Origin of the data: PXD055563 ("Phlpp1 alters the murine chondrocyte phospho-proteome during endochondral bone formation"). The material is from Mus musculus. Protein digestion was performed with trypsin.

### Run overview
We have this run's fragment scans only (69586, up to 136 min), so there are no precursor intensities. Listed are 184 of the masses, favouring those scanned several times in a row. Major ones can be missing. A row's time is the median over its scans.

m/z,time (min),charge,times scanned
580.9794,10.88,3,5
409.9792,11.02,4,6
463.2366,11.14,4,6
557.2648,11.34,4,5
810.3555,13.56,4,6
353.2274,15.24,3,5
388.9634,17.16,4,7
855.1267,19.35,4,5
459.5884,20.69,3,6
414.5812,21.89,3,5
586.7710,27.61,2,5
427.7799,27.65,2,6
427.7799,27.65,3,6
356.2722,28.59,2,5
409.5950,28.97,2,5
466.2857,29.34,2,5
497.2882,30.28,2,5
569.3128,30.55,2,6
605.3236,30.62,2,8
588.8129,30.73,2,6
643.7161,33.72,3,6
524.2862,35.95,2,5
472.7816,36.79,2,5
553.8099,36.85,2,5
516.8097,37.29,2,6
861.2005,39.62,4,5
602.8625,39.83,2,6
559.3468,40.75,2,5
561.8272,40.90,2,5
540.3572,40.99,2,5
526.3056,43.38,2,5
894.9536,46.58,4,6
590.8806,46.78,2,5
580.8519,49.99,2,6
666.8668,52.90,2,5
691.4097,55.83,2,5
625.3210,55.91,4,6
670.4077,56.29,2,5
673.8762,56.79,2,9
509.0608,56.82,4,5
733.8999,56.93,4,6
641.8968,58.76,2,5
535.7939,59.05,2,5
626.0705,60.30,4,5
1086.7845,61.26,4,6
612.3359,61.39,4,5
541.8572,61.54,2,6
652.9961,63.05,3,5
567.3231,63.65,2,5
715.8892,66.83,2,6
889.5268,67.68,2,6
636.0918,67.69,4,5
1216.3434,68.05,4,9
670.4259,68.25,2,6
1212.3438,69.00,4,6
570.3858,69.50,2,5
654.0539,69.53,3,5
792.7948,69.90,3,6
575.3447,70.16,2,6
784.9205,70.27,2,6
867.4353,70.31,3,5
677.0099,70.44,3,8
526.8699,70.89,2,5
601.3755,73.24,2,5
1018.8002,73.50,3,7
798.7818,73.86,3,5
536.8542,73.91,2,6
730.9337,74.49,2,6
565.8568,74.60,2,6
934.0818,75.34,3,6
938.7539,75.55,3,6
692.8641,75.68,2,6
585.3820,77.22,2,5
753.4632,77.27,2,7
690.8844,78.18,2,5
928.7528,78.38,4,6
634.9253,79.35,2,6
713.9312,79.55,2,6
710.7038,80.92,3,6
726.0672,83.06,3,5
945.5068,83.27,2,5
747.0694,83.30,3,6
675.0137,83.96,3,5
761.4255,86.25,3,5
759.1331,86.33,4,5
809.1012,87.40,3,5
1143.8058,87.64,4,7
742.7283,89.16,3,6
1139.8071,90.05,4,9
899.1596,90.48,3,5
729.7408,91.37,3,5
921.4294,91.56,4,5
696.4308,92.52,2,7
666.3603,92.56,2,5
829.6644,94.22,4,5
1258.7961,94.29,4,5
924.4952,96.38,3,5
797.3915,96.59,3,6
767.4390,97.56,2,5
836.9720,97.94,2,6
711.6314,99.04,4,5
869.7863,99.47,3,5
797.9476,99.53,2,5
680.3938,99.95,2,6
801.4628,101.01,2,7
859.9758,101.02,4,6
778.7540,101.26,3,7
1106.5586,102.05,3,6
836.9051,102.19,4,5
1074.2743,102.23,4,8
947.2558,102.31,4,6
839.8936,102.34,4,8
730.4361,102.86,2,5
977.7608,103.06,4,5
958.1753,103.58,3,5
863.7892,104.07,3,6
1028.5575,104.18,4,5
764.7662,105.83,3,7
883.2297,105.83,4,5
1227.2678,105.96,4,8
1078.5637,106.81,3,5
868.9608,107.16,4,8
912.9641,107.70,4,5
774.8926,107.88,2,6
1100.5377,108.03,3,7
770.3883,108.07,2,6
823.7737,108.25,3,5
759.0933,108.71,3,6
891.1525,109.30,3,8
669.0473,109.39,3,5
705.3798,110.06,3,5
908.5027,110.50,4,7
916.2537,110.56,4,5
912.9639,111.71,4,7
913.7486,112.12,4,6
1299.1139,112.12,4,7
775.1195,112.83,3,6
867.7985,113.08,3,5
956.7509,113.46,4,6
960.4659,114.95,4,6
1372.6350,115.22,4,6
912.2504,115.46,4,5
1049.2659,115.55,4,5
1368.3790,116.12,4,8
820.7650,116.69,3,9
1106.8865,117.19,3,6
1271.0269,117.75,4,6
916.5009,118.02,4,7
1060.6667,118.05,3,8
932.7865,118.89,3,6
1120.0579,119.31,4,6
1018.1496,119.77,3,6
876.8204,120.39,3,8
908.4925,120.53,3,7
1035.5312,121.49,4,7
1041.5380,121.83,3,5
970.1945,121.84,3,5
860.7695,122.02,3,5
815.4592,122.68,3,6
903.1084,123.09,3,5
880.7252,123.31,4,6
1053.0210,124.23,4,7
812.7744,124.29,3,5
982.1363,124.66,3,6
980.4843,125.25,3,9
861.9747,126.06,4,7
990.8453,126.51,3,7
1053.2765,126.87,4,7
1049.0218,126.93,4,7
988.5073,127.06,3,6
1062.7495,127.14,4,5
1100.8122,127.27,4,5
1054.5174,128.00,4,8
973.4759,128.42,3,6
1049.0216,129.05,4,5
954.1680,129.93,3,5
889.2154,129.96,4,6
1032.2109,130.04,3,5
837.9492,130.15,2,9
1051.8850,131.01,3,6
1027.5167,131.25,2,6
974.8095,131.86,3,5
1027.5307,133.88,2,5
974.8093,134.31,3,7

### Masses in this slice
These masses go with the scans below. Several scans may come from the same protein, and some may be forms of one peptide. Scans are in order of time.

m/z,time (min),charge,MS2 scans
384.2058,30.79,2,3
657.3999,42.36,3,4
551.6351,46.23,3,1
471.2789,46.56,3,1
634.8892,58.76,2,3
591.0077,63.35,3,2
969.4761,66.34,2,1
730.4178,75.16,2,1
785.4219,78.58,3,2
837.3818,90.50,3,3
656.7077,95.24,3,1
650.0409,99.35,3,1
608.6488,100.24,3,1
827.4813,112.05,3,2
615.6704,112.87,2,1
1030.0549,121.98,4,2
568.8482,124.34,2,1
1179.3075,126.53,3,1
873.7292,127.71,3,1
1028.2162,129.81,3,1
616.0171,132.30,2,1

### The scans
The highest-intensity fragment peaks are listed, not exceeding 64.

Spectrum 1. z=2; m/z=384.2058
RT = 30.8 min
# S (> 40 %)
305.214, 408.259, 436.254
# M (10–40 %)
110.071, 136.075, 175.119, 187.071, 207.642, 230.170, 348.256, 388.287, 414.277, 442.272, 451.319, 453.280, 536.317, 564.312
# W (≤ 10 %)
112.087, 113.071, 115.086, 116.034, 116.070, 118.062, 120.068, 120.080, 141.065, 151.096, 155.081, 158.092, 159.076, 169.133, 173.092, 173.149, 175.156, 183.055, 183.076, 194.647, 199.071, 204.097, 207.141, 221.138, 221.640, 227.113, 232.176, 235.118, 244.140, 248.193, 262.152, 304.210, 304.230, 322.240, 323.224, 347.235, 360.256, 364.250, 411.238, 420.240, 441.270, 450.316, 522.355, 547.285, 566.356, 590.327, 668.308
Assignments: none made
Proposed peptide: unassigned

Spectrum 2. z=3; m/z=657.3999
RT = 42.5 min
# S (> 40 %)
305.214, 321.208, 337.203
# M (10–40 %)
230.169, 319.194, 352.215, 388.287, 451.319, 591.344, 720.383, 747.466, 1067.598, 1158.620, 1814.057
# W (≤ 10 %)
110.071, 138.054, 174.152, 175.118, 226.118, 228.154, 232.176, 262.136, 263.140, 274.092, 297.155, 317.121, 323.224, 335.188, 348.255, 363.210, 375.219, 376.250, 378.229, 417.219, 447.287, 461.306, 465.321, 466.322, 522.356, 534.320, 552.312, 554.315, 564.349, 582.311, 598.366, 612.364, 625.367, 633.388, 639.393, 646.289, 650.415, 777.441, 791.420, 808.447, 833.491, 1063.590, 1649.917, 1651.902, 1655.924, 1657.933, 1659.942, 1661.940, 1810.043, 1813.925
Assignments: 297.155 = PQA internal, 305.214 = whole tag, 348.255 = a1, 376.250 = b1, 447.287 = b2, 451.319 = y1, 522.356 = y2, 534.320 = b3, 591.344 = b4, 612.364 = b7 2+, 633.388 = y3-NH3, 650.415 = y3, 720.383 = b5, 747.466 = y4, 791.420 = b6
Proposed peptide: (tmtpro)-AASGEAK(tmtpro)PQAK(tmtpro)
Assignment confidence: confident, 99%
Source protein: Histone H1.2 (H1-2, P15864)

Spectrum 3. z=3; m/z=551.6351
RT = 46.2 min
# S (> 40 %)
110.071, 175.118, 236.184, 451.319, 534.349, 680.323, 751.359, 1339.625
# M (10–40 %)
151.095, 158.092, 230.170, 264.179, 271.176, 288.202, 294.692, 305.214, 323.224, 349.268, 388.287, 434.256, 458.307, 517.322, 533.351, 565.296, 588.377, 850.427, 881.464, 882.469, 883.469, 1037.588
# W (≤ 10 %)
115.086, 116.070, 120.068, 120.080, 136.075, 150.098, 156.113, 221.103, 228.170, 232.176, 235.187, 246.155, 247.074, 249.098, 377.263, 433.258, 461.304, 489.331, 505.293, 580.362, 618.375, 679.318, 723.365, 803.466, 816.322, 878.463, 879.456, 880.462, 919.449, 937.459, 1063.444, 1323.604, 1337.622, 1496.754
Assignments: 110.071 = imm(H), 294.692 = y2 2+, 305.214 = whole tag, 434.256 = b1, 451.319 = y1, 565.296 = b2, 588.377 = y2, 680.323 = b3, 723.365 = a4, 751.359 = b4, 803.466 = y4, 850.427 = b5, 919.449 = b6-H2O, 937.459 = b6
Proposed peptide: (tmtpro)-EMDAVSQHK(tmtpro)
Assignment confidence: confident, 99%
Source protein: Stalled ribosome sensor GCN1 (Gcn1, E9PVA8)

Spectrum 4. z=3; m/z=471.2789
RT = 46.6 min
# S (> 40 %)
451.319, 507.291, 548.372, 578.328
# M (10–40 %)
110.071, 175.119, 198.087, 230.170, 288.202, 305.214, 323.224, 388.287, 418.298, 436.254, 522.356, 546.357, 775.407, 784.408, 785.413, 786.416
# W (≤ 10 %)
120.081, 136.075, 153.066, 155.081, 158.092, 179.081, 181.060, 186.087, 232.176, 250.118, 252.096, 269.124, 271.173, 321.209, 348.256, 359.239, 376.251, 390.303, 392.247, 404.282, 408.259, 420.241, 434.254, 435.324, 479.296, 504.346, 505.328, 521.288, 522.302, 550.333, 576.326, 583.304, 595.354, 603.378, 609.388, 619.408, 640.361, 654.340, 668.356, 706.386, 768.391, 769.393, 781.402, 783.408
Assignments: 305.214 = whole tag, 408.259 = a1, 436.254 = b1, 451.319 = y1, 479.296 = a2, 507.291 = b2, 548.372 = y2, 550.333 = a3, 578.328 = b3, 619.408 = y3, 706.386 = b4, 775.407 = b5-H2O
Proposed peptide: (tmtpro)-MAAQSAPK(tmtpro)
Assignment confidence: confident, 99%
Source protein: Chromatin target of PRMT1 protein (Chtop, Q9CY57)

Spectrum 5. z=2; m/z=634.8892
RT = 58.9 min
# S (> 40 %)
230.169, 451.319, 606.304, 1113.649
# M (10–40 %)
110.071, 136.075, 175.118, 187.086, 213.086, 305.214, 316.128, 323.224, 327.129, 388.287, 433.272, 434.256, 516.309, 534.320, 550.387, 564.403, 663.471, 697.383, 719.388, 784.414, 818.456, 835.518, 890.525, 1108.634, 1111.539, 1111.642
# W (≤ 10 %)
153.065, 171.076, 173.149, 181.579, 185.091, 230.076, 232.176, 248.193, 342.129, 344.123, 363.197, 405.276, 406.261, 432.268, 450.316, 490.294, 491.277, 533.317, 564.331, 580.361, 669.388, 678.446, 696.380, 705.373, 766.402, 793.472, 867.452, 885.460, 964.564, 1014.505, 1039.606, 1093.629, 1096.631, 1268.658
Assignments: 305.214 = whole tag, 405.276 = a2, 433.272 = b2, 451.319 = y1, 490.294 = b3, 835.518 = y5
Proposed peptide: (tmtpro)-AGGRGNK(tmtpro) via the M+1 peak
Assignment confidence: tentative, 45%
Lower-ranked matches: (tmtpro)-TANGGLK(tmtpro), doubtful, 10%; something else, tentative, 45%
Another sequence also explains some of the peaks.
Source protein: Inner nuclear membrane protein Man1 (Lemd3, Q9WU40), if the peptide is right

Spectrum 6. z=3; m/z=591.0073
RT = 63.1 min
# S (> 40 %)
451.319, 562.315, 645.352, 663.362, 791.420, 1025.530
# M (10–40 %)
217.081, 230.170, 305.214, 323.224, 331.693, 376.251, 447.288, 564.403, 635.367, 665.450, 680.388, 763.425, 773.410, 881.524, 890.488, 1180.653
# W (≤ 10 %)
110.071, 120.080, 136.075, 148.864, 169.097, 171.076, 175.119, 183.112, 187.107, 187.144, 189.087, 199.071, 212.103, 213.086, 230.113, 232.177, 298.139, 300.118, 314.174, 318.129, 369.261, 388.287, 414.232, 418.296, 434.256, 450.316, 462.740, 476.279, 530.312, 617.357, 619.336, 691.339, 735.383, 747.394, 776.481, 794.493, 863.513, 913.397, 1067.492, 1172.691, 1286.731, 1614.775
Assignments: 169.097 = VS-H2O internal, 187.107 = VS internal, 189.087 = DT-CO internal, 199.071 = DT-H2O internal, 212.103 = TQ-H2O internal, 217.081 = DT internal, 230.113 = TQ internal, 300.118 = SET-H2O internal, 305.214 = whole tag, 318.129 = SET internal, 376.251 = b1, 447.288 = b2, 451.319 = y1, 562.315 = b3, 564.403 = y2, 635.367 = a4, 645.352 = b4-H2O, 663.362 = b4, 665.450 = y3, 763.425 = a5, 773.410 = b5-H2O, 776.481 = y4-H2O, 791.420 = b5, 794.493 = y4, 863.513 = y5-H2O, 881.524 = y5, 890.488 = b6
Proposed peptide: (tmtpro)-AADTQVSETLK(tmtpro)
Assignment confidence: confident, 99%
Source protein: Stalled ribosome sensor GCN1 (Gcn1, E9PVA8)

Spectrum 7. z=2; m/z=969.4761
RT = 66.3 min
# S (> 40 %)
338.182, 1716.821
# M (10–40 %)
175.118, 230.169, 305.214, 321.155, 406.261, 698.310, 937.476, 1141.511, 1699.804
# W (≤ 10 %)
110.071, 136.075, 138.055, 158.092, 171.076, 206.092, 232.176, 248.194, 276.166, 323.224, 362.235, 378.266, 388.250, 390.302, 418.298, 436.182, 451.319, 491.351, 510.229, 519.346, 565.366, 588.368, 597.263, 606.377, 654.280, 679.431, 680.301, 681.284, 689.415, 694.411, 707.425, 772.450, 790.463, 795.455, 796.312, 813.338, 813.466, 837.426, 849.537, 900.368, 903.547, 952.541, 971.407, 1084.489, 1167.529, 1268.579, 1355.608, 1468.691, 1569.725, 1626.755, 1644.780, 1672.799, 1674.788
Assignments: 136.075 = imm(Y), 158.092 = y1-NH3, 175.118 = y1, 305.214 = whole tag, 321.155 = y2-NH3, 338.182 = y2, 378.266 = a1, 406.261 = b1, 436.182 = y3-NH3, 491.351 = a2, 510.229 = y4, 519.346 = b2, 588.368 = b3-H2O, 597.263 = y5, 606.377 = b3, 679.431 = a4, 680.301 = y6-H2O, 681.284 = y6-NH3, 689.415 = b4-H2O, 698.310 = y6, 707.425 = b4, 790.463 = b5-CH4SO, 796.312 = y7-NH3, 813.338 = y7, 900.368 = y8, 903.547 = b6-CH4SO, 937.476 = precursor-CH4SO 2+, 971.407 = y9, 1084.489 = y10, 1167.529 = y11-CH4SO, 1268.579 = y12-CH4SO, 1355.608 = y13-CH4SO, 1468.691 = y14-CH4SO
Proposed peptide: (tmtpro)-TLSTM(ox)IASDTSGDYR
Assignment confidence: confident, 99%
Source protein: Annexin A7 (Anxa7, Q07076)

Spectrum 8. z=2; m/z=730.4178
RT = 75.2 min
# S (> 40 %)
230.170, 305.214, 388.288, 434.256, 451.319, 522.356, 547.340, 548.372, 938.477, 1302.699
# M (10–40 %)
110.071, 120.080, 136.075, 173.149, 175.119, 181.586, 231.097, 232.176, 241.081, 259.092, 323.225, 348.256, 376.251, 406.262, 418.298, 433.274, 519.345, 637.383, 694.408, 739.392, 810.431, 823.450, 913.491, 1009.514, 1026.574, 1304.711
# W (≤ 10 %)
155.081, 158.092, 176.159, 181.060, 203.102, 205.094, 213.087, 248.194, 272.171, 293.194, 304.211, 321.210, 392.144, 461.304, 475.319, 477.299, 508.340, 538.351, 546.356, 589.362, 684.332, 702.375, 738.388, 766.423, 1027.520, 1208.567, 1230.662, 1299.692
Assignments: 120.080 = imm(F), 305.214 = whole tag, 392.144 = FED internal, 406.262 = a1, 434.256 = b1, 451.319 = y1, 519.345 = a2, 522.356 = y2, 547.340 = b2, 637.383 = y3, 694.408 = b3, 766.423 = y4, 823.450 = b4, 913.491 = y5, 938.477 = b5, 1009.514 = b6, 1026.574 = y6
Proposed peptide: (tmtpro)-EIFEDAK(tmtpro)
Assignment confidence: confident, 99%
Source protein: Collectin-12 (Colec12, Q8K4Q8)

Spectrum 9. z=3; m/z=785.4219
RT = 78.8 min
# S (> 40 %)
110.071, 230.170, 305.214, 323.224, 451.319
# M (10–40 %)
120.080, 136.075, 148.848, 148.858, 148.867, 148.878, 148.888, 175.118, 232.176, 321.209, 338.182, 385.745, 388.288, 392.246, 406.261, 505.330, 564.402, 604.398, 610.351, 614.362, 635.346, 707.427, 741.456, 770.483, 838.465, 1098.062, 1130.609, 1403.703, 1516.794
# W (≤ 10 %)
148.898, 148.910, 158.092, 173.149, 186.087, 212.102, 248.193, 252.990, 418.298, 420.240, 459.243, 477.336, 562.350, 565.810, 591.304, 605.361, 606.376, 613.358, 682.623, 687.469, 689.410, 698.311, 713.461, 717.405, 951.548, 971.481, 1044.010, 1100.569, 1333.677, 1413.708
Compared with scan 7, this peptide measures about 416.31 Da heavier. Shared peaks include scan 7's b1, b3 and b4.
Assignments: 136.075 = imm(Y), 305.214 = whole tag, 385.745 = y3 2+, 406.261 = b1, 451.319 = y1, 565.810 = y7 2+, 606.376 = b3, 689.410 = b4-H2O, 707.427 = b4, 770.483 = y3, 838.465 = b5, 951.548 = b6, 1130.609 = y7, 1403.703 = y10, 1516.794 = y11
Proposed peptide: (tmtpro)-TLSTMIASDTSGDYRK(tmtpro)
Assignment confidence: confident, 99%
Source protein: Annexin A7 (Anxa7, Q07076)

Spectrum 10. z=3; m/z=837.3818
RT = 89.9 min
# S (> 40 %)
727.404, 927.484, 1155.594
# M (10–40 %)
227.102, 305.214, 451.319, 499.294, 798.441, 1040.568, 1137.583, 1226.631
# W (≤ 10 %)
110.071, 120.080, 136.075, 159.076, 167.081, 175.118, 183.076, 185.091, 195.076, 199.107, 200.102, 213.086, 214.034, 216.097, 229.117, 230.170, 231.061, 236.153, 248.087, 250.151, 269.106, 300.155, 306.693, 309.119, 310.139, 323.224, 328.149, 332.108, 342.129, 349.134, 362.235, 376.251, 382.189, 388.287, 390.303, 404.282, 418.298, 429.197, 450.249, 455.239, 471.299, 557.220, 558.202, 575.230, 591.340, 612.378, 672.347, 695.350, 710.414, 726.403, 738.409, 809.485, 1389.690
Assignments: 110.071 = imm(H), 136.075 = imm(Y), 185.091 = DP-CO internal, 199.107 = PE-CO internal, 200.102 = AQ internal, 213.086 = DP internal, 216.097 = TN internal, 227.102 = PE internal, 229.117 = LD internal, 231.061 = y2-NH3, 248.087 = y2, 250.151 = b2 2+, 300.155 = LDA internal, 305.214 = whole tag, 306.693 = b3 2+, 310.139 = PET-H2O internal, 328.149 = PET internal, 332.108 = y3-NH3, 342.129 = DPE internal, 349.134 = y3, 362.235 = b1, 429.197 = LDAE internal, 455.239 = b6-H2O 2+, 471.299 = a2, 499.294 = b2, 557.220 = y5-H2O, 558.202 = y5-NH3, 575.230 = y5, 612.378 = b3, 695.350 = b10 2+, 727.404 = b4, 798.441 = b5, 927.484 = b6, 1040.568 = b7, 1137.583 = b8-H2O, 1155.594 = b8, 1226.631 = b9, 1389.690 = b10
Proposed peptide: (tmtpro)-GHLDAELDAYMAQTDPETND
Assignment confidence: confident, 99%
Source protein: Chromatin target of PRMT1 protein (Chtop, Q9CY57)

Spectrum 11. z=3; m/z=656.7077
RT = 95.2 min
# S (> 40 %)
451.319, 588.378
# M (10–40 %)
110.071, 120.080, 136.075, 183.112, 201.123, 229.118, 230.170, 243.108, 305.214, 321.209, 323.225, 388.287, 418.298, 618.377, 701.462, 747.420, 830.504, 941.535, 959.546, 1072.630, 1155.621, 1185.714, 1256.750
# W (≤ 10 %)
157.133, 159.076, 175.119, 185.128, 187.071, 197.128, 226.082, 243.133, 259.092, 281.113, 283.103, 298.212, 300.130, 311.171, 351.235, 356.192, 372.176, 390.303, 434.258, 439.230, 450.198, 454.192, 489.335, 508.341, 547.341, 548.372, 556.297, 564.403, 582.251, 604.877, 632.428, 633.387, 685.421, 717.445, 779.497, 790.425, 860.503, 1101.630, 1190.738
Assignments: 110.071 = imm(H), 157.133 = LA-CO internal, 159.076 = DA-CO internal, 185.128 = LA internal, 187.071 = DA internal, 201.123 = a2, 229.118 = b2, 243.108 = NQ internal, 243.133 = IE internal, 259.092 = EE internal, 298.212 = LAL internal, 300.130 = GNQ internal, 305.214 = whole tag, 351.235 = y3 2+, 356.192 = NQL internal, 372.176 = IEE internal, 451.319 = y1, 454.192 = b5-NH3, 582.251 = b6-NH3, 588.378 = y2, 685.421 = y9 2+, 701.462 = y3, 830.504 = y4, 941.535 = y5-H2O, 959.546 = y5, 1072.630 = y6, 1185.714 = y7, 1256.750 = y8
Proposed peptide: LDAGNQLALIEELHK(tmtpro)
Assignment confidence: confident, 99%
Source protein: Stalled ribosome sensor GCN1 (Gcn1, E9PVA8)

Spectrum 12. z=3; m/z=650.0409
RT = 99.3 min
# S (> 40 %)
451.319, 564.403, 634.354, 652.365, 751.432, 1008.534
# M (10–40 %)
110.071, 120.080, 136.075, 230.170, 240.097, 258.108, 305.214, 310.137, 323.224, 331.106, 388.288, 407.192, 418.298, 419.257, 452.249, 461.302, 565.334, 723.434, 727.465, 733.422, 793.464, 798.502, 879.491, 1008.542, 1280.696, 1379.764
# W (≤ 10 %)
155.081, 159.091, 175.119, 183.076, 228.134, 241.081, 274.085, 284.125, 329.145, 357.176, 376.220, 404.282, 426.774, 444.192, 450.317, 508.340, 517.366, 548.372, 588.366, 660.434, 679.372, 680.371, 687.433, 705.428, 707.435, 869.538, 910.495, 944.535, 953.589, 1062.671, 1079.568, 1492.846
Assignments: 136.075 = imm(Y), 228.134 = VQ internal, 240.097 = QE-H2O internal, 258.108 = QE internal, 305.214 = whole tag, 329.145 = QEA internal, 357.176 = VQE internal, 451.319 = y1, 452.249 = b1, 564.403 = y2, 565.334 = b2, 588.366 = b3-CH4SO, 634.354 = b3-H2O, 652.365 = b3, 687.433 = b4-CH4SO, 723.434 = a4, 727.465 = y3, 733.422 = b4-H2O, 751.432 = b4, 798.502 = y4, 869.538 = y5, 879.491 = b5, 944.535 = b6-CH4SO, 1008.534 = b6, 1079.568 = b7
Proposed peptide: (tmtpro)-M(ox)LSVQEAAAYLK(tmtpro)
Assignment confidence: confident, 99%
Source protein: Inner nuclear membrane protein Man1 (Lemd3, Q9WU40)

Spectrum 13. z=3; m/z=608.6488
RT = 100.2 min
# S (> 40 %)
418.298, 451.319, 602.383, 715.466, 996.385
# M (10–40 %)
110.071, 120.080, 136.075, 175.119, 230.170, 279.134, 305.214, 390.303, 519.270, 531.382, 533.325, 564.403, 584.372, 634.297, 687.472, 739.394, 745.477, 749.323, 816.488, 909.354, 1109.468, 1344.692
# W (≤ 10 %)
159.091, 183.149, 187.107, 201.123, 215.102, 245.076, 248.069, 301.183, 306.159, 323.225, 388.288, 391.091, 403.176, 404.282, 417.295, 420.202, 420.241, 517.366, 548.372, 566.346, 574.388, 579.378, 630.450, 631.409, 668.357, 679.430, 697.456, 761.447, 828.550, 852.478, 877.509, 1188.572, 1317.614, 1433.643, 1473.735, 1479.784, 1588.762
Assignments: 175.119 = y1, 187.107 = DV-CO internal, 201.123 = SL internal, 215.102 = DV internal, 248.069 = SC(cam) internal, 305.214 = whole tag, 306.159 = y2, 390.303 = a1, 391.091 = C(cam)DD internal, 403.176 = y3-NH3, 418.298 = b1, 420.202 = y3, 519.270 = y4, 574.388 = a3, 584.372 = b3-H2O, 602.383 = b3, 634.297 = y5, 687.472 = a4, 697.456 = b4-H2O, 715.466 = b4, 749.323 = y6, 828.550 = b5, 909.354 = y7, 996.385 = y8, 1109.468 = y9
Proposed peptide: (tmtpro)-LPSLLSC(cam)DDVNMR
Assignment confidence: confident, 99%
Source protein: Interferon-related developmental regulator 1 (Ifrd1, P19182)

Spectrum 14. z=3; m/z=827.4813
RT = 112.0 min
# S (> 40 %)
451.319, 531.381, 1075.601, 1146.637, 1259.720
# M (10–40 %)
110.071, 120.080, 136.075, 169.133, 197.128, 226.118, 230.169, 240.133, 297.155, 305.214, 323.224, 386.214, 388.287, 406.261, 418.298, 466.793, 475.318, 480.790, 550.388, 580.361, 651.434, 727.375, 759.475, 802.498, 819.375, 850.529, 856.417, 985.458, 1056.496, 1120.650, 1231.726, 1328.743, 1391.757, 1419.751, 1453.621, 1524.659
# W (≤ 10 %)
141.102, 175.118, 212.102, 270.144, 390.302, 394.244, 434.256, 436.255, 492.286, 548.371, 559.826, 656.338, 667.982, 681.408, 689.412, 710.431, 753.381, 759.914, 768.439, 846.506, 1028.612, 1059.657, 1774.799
Assignments: 305.214 = whole tag, 390.302 = a1, 418.298 = b1, 451.319 = y1, 531.381 = b2, 580.361 = y2, 681.408 = y3, 759.475 = b4, 768.439 = y4, 846.506 = b5, 1028.612 = b7-H2O, 1120.650 = y8
Proposed peptide: (tmtpro)-LLPMSLSVQSPAALSTEK(tmtpro)
Assignment confidence: confident, 99%
Source protein: Protein HIRA (Hira, Q61666)

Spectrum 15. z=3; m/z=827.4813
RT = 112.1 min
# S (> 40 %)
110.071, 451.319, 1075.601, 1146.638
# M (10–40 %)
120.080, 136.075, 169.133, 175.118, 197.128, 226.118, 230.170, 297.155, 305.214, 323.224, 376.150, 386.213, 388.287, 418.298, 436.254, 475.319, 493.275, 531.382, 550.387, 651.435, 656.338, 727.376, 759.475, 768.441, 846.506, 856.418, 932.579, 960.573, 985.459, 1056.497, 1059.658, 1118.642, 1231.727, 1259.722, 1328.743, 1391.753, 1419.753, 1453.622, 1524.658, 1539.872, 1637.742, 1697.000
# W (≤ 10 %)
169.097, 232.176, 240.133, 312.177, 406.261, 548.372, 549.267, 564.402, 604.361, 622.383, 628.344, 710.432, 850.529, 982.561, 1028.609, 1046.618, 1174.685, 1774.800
The same precursor as scan 14 and at about the same time. The peaks in common include scan 14's b1, b2, b4, b5, y1 and y4.
Assignments: 305.214 = whole tag, 418.298 = b1, 451.319 = y1, 531.382 = b2, 759.475 = b4, 768.441 = y4, 846.506 = b5, 1028.609 = b7-H2O, 1046.618 = b7
Proposed peptide: (tmtpro)-LLPMSLSVQSPAALSTEK(tmtpro)
Assignment confidence: fairly confident, 90%
Source protein: Protein HIRA (Hira, Q61666)

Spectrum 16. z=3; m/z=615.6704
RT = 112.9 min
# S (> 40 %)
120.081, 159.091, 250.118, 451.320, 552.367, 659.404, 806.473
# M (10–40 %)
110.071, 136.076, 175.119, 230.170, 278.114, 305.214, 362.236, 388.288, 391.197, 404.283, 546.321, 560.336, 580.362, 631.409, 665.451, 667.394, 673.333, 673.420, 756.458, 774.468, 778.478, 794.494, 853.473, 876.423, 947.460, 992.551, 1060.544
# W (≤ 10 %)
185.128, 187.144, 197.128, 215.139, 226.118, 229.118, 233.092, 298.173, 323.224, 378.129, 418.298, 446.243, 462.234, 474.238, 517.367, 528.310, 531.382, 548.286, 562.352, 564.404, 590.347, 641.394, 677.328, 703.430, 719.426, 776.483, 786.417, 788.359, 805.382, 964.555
Assignments: 120.081 = imm(F), 136.076 = imm(Y), 250.118 = a2, 278.114 = b2, 305.214 = whole tag, 378.129 = DDF internal, 391.197 = b3, 451.320 = y1, 462.234 = b4, 552.367 = y2, 665.451 = y3, 776.483 = y4-H2O, 794.494 = y4
Proposed peptide: NYIALDDFVELTK(tmtpro)
Assignment confidence: confident, 99%
Source protein: Wolframin (Wfs1, P56695)

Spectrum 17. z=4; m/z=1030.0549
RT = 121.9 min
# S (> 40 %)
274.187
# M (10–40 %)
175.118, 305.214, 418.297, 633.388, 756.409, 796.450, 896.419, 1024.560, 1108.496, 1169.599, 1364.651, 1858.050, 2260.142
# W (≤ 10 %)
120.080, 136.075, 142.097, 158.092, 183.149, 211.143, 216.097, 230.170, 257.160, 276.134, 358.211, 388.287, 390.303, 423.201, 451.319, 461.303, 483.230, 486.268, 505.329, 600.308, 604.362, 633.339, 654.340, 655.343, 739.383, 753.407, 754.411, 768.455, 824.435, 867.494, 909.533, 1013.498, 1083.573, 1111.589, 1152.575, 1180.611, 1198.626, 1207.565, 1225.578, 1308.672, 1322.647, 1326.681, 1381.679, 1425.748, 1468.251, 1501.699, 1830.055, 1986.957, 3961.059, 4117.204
Assignments: 120.080 = imm(F), 136.075 = imm(Y), 158.092 = y1-NH3, 175.118 = y1, 183.149 = PL-CO internal, 211.143 = PL internal, 216.097 = SQ internal, 257.160 = y2-NH3, 274.187 = y2, 276.134 = FQ internal, 305.214 = whole tag, 358.211 = PLF internal, 390.303 = a1, 418.297 = b1, 423.201 = FQF internal, 483.230 = DRNP internal, 486.268 = y4, 505.329 = b2, 600.308 = y5, 633.339 = PLFQF internal, 633.388 = b3, 739.383 = y6-NH3, 756.409 = y6, 768.455 = a4, 796.450 = b4, 909.533 = b5, 1024.560 = b6, 1111.589 = b7, 1152.575 = y10-NH3, 1169.599 = y10, 1180.611 = b8-H2O, 1198.626 = b8, 1308.672 = b9-H2O, 1326.681 = b9, 1364.651 = y12-NH3, 1381.679 = y12, 1425.748 = b10, 1830.055 = a11, 1858.050 = b11, 2260.142 = y19, 4117.204 = precursor
Proposed peptide: (tmtpro)-LSQYLDSSQVK(tmtpro)PLFQFFVPDALNDRNPDVR
Assignment confidence: confident, 99%
Source protein: Stalled ribosome sensor GCN1 (Gcn1, E9PVA8)

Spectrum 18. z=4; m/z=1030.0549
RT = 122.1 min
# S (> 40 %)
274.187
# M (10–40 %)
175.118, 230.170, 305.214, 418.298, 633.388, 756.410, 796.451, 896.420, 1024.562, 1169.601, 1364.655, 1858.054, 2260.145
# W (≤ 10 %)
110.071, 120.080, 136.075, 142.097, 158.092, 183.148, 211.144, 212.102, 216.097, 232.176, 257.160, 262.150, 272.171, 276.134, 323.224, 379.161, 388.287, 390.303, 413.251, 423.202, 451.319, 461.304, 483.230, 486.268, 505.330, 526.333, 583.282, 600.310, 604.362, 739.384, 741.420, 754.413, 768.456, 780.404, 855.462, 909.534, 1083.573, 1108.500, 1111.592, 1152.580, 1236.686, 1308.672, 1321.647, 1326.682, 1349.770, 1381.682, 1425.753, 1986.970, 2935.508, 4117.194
The same precursor as scan 17 and at about the same time. Recurring here: scan 17's y1, y2, y4, y5, y6, y10, y12 and y19.
Assignments: 120.080 = imm(F), 136.075 = imm(Y), 158.092 = y1-NH3, 175.118 = y1, 183.148 = PL-CO internal, 211.144 = PL internal, 212.102 = NP internal, 216.097 = SQ internal, 257.160 = y2-NH3, 274.187 = y2, 276.134 = FQ internal, 305.214 = whole tag, 379.161 = SQY internal, 390.303 = a1, 418.298 = b1, 423.202 = FQF internal, 483.230 = DRNP internal, 486.268 = y4, 505.330 = b2, 583.282 = y5-NH3, 600.310 = y5, 633.388 = b3, 739.384 = y6-NH3, 756.410 = y6, 768.456 = a4, 780.404 = PLFQFF internal, 796.451 = b4, 909.534 = b5, 1024.562 = b6, 1111.592 = b7, 1152.580 = y10-NH3, 1169.601 = y10, 1236.686 = b16-H2O 2+, 1308.672 = b9-H2O, 1326.682 = b9, 1364.655 = y12-NH3, 1381.682 = y12, 1425.753 = b10, 1858.054 = b11, 2260.145 = y19, 4117.194 = precursor
Proposed peptide: (tmtpro)-LSQYLDSSQVK(tmtpro)PLFQFFVPDALNDRNPDVR
Assignment confidence: confident, 99%
Source protein: Stalled ribosome sensor GCN1 (Gcn1, E9PVA8)

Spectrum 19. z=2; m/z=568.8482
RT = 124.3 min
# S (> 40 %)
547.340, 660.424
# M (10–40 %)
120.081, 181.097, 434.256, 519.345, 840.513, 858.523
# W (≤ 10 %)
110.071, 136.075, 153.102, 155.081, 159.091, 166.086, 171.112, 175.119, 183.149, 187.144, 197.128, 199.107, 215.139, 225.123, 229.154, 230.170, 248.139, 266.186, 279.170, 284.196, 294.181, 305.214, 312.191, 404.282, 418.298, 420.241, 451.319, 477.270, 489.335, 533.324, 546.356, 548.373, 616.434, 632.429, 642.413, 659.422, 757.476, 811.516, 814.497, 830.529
Assignments: 120.081 = imm(F), 166.086 = y1, 171.112 = PT-CO internal, 181.097 = PT-H2O internal, 187.144 = TL-CO internal, 197.128 = TL-H2O internal, 199.107 = PT internal, 215.139 = TL internal, 279.170 = y2, 294.181 = LPT-H2O internal, 305.214 = whole tag, 312.191 = LPT internal, 434.256 = b1, 477.270 = y4, 519.345 = a2, 547.340 = b2, 632.429 = a3, 642.413 = b3-H2O, 660.424 = b3, 757.476 = b4, 830.529 = a5, 840.513 = b5-H2O, 858.523 = b5
Proposed peptide: (tmtpro)-EILPTLF
Assignment confidence: confident, 98%
Source protein: Stalled ribosome sensor GCN1 (Gcn1, E9PVA8)

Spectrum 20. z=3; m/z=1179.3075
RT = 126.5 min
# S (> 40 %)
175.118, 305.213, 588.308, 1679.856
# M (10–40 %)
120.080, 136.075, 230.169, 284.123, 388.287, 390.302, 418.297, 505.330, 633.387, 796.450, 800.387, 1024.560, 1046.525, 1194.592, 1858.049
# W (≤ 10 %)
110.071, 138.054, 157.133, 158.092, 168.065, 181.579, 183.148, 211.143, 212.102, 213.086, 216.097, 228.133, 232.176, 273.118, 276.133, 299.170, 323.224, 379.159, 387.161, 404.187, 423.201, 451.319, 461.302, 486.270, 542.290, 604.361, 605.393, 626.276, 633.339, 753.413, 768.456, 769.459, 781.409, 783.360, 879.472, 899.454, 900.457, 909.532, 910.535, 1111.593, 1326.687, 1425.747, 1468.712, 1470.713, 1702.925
Against scan 17, this peptide measures about 581.29 Da lighter. Recurring here: that scan's b4, b5, b6, b7, b9, b10, b11 and y1. Shifted by that mass: that scan's y10 to 588.308 (y5 here), y12 to 800.387 (y7 here).
Assignments: 120.080 = imm(F), 136.075 = imm(Y), 158.092 = y1-NH3, 175.118 = y1, 183.148 = PL-CO internal, 211.143 = PL internal, 213.086 = PD internal, 216.097 = SQ internal, 228.133 = QV internal, 273.118 = y2-NH3, 276.133 = FQ internal, 284.123 = PDA internal, 299.170 = ALN internal, 305.213 = whole tag, 379.159 = SQY internal, 387.161 = y3-NH3, 390.302 = a1, 404.187 = y3, 418.297 = b1, 423.201 = FQF internal, 486.270 = PLFQ internal, 505.330 = b2, 588.308 = y5, 605.393 = a3, 626.276 = PDALND internal, 633.339 = PLFQF internal, 633.387 = b3, 768.456 = a4, 783.360 = y7-NH3, 796.450 = b4, 800.387 = y7, 899.454 = y8, 909.532 = b5, 1024.560 = b6, 1046.525 = y9, 1111.593 = b7, 1326.687 = b9, 1425.747 = b10, 1468.712 = y12, 1858.049 = b11
Proposed peptide: (tmtpro)-LSQYLDSSQVK(tmtpro)PLFQFFVPDALNDR
Assignment confidence: confident, 99%
Source protein: Stalled ribosome sensor GCN1 (Gcn1, E9PVA8)

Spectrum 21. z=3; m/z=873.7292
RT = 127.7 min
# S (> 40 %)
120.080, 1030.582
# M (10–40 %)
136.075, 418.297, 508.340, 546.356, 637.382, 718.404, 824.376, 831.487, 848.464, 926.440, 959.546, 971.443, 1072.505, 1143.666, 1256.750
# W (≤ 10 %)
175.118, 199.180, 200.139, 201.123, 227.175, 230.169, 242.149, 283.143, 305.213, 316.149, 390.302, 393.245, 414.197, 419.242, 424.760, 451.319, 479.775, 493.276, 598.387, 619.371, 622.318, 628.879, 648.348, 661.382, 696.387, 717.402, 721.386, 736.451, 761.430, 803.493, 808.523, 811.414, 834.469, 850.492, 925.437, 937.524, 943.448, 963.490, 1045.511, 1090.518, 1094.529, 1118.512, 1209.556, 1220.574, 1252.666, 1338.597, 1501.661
Assignments: 120.080 = imm(F), 136.075 = imm(Y), 175.118 = y1, 305.213 = whole tag, 316.149 = DSL internal, 419.242 = y3, 493.276 = b2, 622.318 = b3, 648.348 = y5, 761.430 = y6, 824.376 = b5, 848.464 = y7, 943.448 = a6, 963.490 = y8, 971.443 = b6, 1090.518 = a7, 1094.529 = y9, 1118.512 = b7, 1209.556 = y10, 1338.597 = y11, 1501.661 = y12
Proposed peptide: (tmtpro)-GMESDFFYEDMDSLTQMLR
Assignment confidence: confident, 99%
Source protein: Interferon-related developmental regulator 1 (Ifrd1, P19182)

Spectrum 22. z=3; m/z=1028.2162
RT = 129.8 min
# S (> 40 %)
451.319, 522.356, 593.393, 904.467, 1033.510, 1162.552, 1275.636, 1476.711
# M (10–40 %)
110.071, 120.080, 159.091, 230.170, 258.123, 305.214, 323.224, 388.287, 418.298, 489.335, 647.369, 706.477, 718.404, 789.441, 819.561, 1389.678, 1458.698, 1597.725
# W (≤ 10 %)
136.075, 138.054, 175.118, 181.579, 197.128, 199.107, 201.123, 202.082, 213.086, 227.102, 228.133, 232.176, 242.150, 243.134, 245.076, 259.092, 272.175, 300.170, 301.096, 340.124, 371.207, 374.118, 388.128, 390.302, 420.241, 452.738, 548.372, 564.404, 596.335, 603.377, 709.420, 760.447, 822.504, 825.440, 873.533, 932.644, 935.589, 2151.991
Assignments: 159.091 = imm(W), 202.082 = NS internal, 228.133 = LN internal, 242.150 = AVA internal, 243.134 = EL internal, 245.076 = DE internal, 258.123 = AW internal, 259.092 = EE internal, 272.175 = WL-CO internal, 300.170 = WL internal, 305.214 = whole tag, 371.207 = AWL internal, 374.118 = DEE internal, 390.302 = a1, 418.298 = b1, 451.319 = y1, 489.335 = b2, 522.356 = y2, 593.393 = y3, 603.377 = b3, 706.477 = y4, 718.404 = b4, 789.441 = b5, 819.561 = y5, 904.467 = b6, 932.644 = y6, 1033.510 = b7, 1162.552 = b8, 1275.636 = b9, 1389.678 = b10, 1458.698 = b11-H2O, 1476.711 = b11
Proposed peptide: (tmtpro)-LANDADEELNSC(cam)SAVAWLILAAK(tmtpro)
Assignment confidence: confident, 99%
Source protein: Wolframin (Wfs1, P56695)

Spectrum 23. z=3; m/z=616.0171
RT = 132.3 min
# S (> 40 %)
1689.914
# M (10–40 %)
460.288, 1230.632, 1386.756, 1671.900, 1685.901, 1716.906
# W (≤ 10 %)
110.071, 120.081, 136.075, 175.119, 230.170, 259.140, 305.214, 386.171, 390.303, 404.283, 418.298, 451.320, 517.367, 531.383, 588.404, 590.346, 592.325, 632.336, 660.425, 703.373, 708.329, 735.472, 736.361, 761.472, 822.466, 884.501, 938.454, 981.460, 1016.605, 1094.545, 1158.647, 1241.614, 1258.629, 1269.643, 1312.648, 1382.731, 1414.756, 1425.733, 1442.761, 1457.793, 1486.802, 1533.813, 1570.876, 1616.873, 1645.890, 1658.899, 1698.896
Assignments: none made
Proposed peptide: none found

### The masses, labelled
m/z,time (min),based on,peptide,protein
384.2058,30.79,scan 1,unknown,-
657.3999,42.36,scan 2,(tmtpro)-AASGEAK(tmtpro)PQAK(tmtpro),H1-2
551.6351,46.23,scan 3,(tmtpro)-EMDAVSQHK(tmtpro),Gcn1
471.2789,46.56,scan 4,(tmtpro)-MAAQSAPK(tmtpro),Chtop
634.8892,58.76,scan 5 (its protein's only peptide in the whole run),(tmtpro)-AGGRGNK(tmtpro) via the M+1 peak (only a guess),"Lemd3, if the peptide is right (rests on one peptide)"
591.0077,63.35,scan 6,(tmtpro)-AADTQVSETLK(tmtpro),Gcn1
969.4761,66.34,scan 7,(tmtpro)-TLSTM(ox)IASDTSGDYR,Anxa7
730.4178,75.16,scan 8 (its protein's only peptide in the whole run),(tmtpro)-EIFEDAK(tmtpro),Colec12 (rests on one peptide)
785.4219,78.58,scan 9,(tmtpro)-TLSTMIASDTSGDYRK(tmtpro),Anxa7
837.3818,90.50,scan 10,(tmtpro)-GHLDAELDAYMAQTDPETND,Chtop
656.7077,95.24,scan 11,LDAGNQLALIEELHK(tmtpro),Gcn1
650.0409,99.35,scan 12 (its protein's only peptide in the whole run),(tmtpro)-M(ox)LSVQEAAAYLK(tmtpro),Lemd3 (rests on one peptide)
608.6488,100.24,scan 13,(tmtpro)-LPSLLSC(cam)DDVNMR,Ifrd1
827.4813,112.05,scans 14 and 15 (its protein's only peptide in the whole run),(tmtpro)-LLPMSLSVQSPAALSTEK(tmtpro),Hira (rests on one peptide)
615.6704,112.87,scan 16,NYIALDDFVELTK(tmtpro),Wfs1
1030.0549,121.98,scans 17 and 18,(tmtpro)-LSQYLDSSQVK(tmtpro)PLFQFFVPDALNDRNPDVR,Gcn1
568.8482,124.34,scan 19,(tmtpro)-EILPTLF,Gcn1
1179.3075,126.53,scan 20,(tmtpro)-LSQYLDSSQVK(tmtpro)PLFQFFVPDALNDR,Gcn1
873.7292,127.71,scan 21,(tmtpro)-GMESDFFYEDMDSLTQMLR,Ifrd1
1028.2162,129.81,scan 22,(tmtpro)-LANDADEELNSC(cam)SAVAWLILAAK(tmtpro),Wfs1
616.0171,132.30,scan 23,unknown,-

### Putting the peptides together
- Scans 3, 6, 11, 17, 18, 19 and 20: 6 peptides of Stalled ribosome sensor GCN1 (Gcn1, E9PVA8). These scans cover residues 2-12, 212-220, 1244-1273, 1921-1927 and 2223-2237 of its 2671 residues.
- Scans 4 and 10: 2 peptides of Chromatin target of PRMT1 protein (Chtop, Q9CY57). These scans cover residues 1-8 and 230-249 of its 249 residues.
- Scans 7 and 9: 2 peptides of Annexin A7 (Anxa7, Q07076). These scans cover residues 440-455 of its 463 residues.
- Scans 13 and 21: 2 peptides of Interferon-related developmental regulator 1 (Ifrd1, P19182). These scans cover residues 269-281 and 297-315 of its 449 residues.
- Scans 16 and 22: 2 peptides of Wolframin (Wfs1, P56695). These scans cover residues 114-136 and 241-253 of its 890 residues.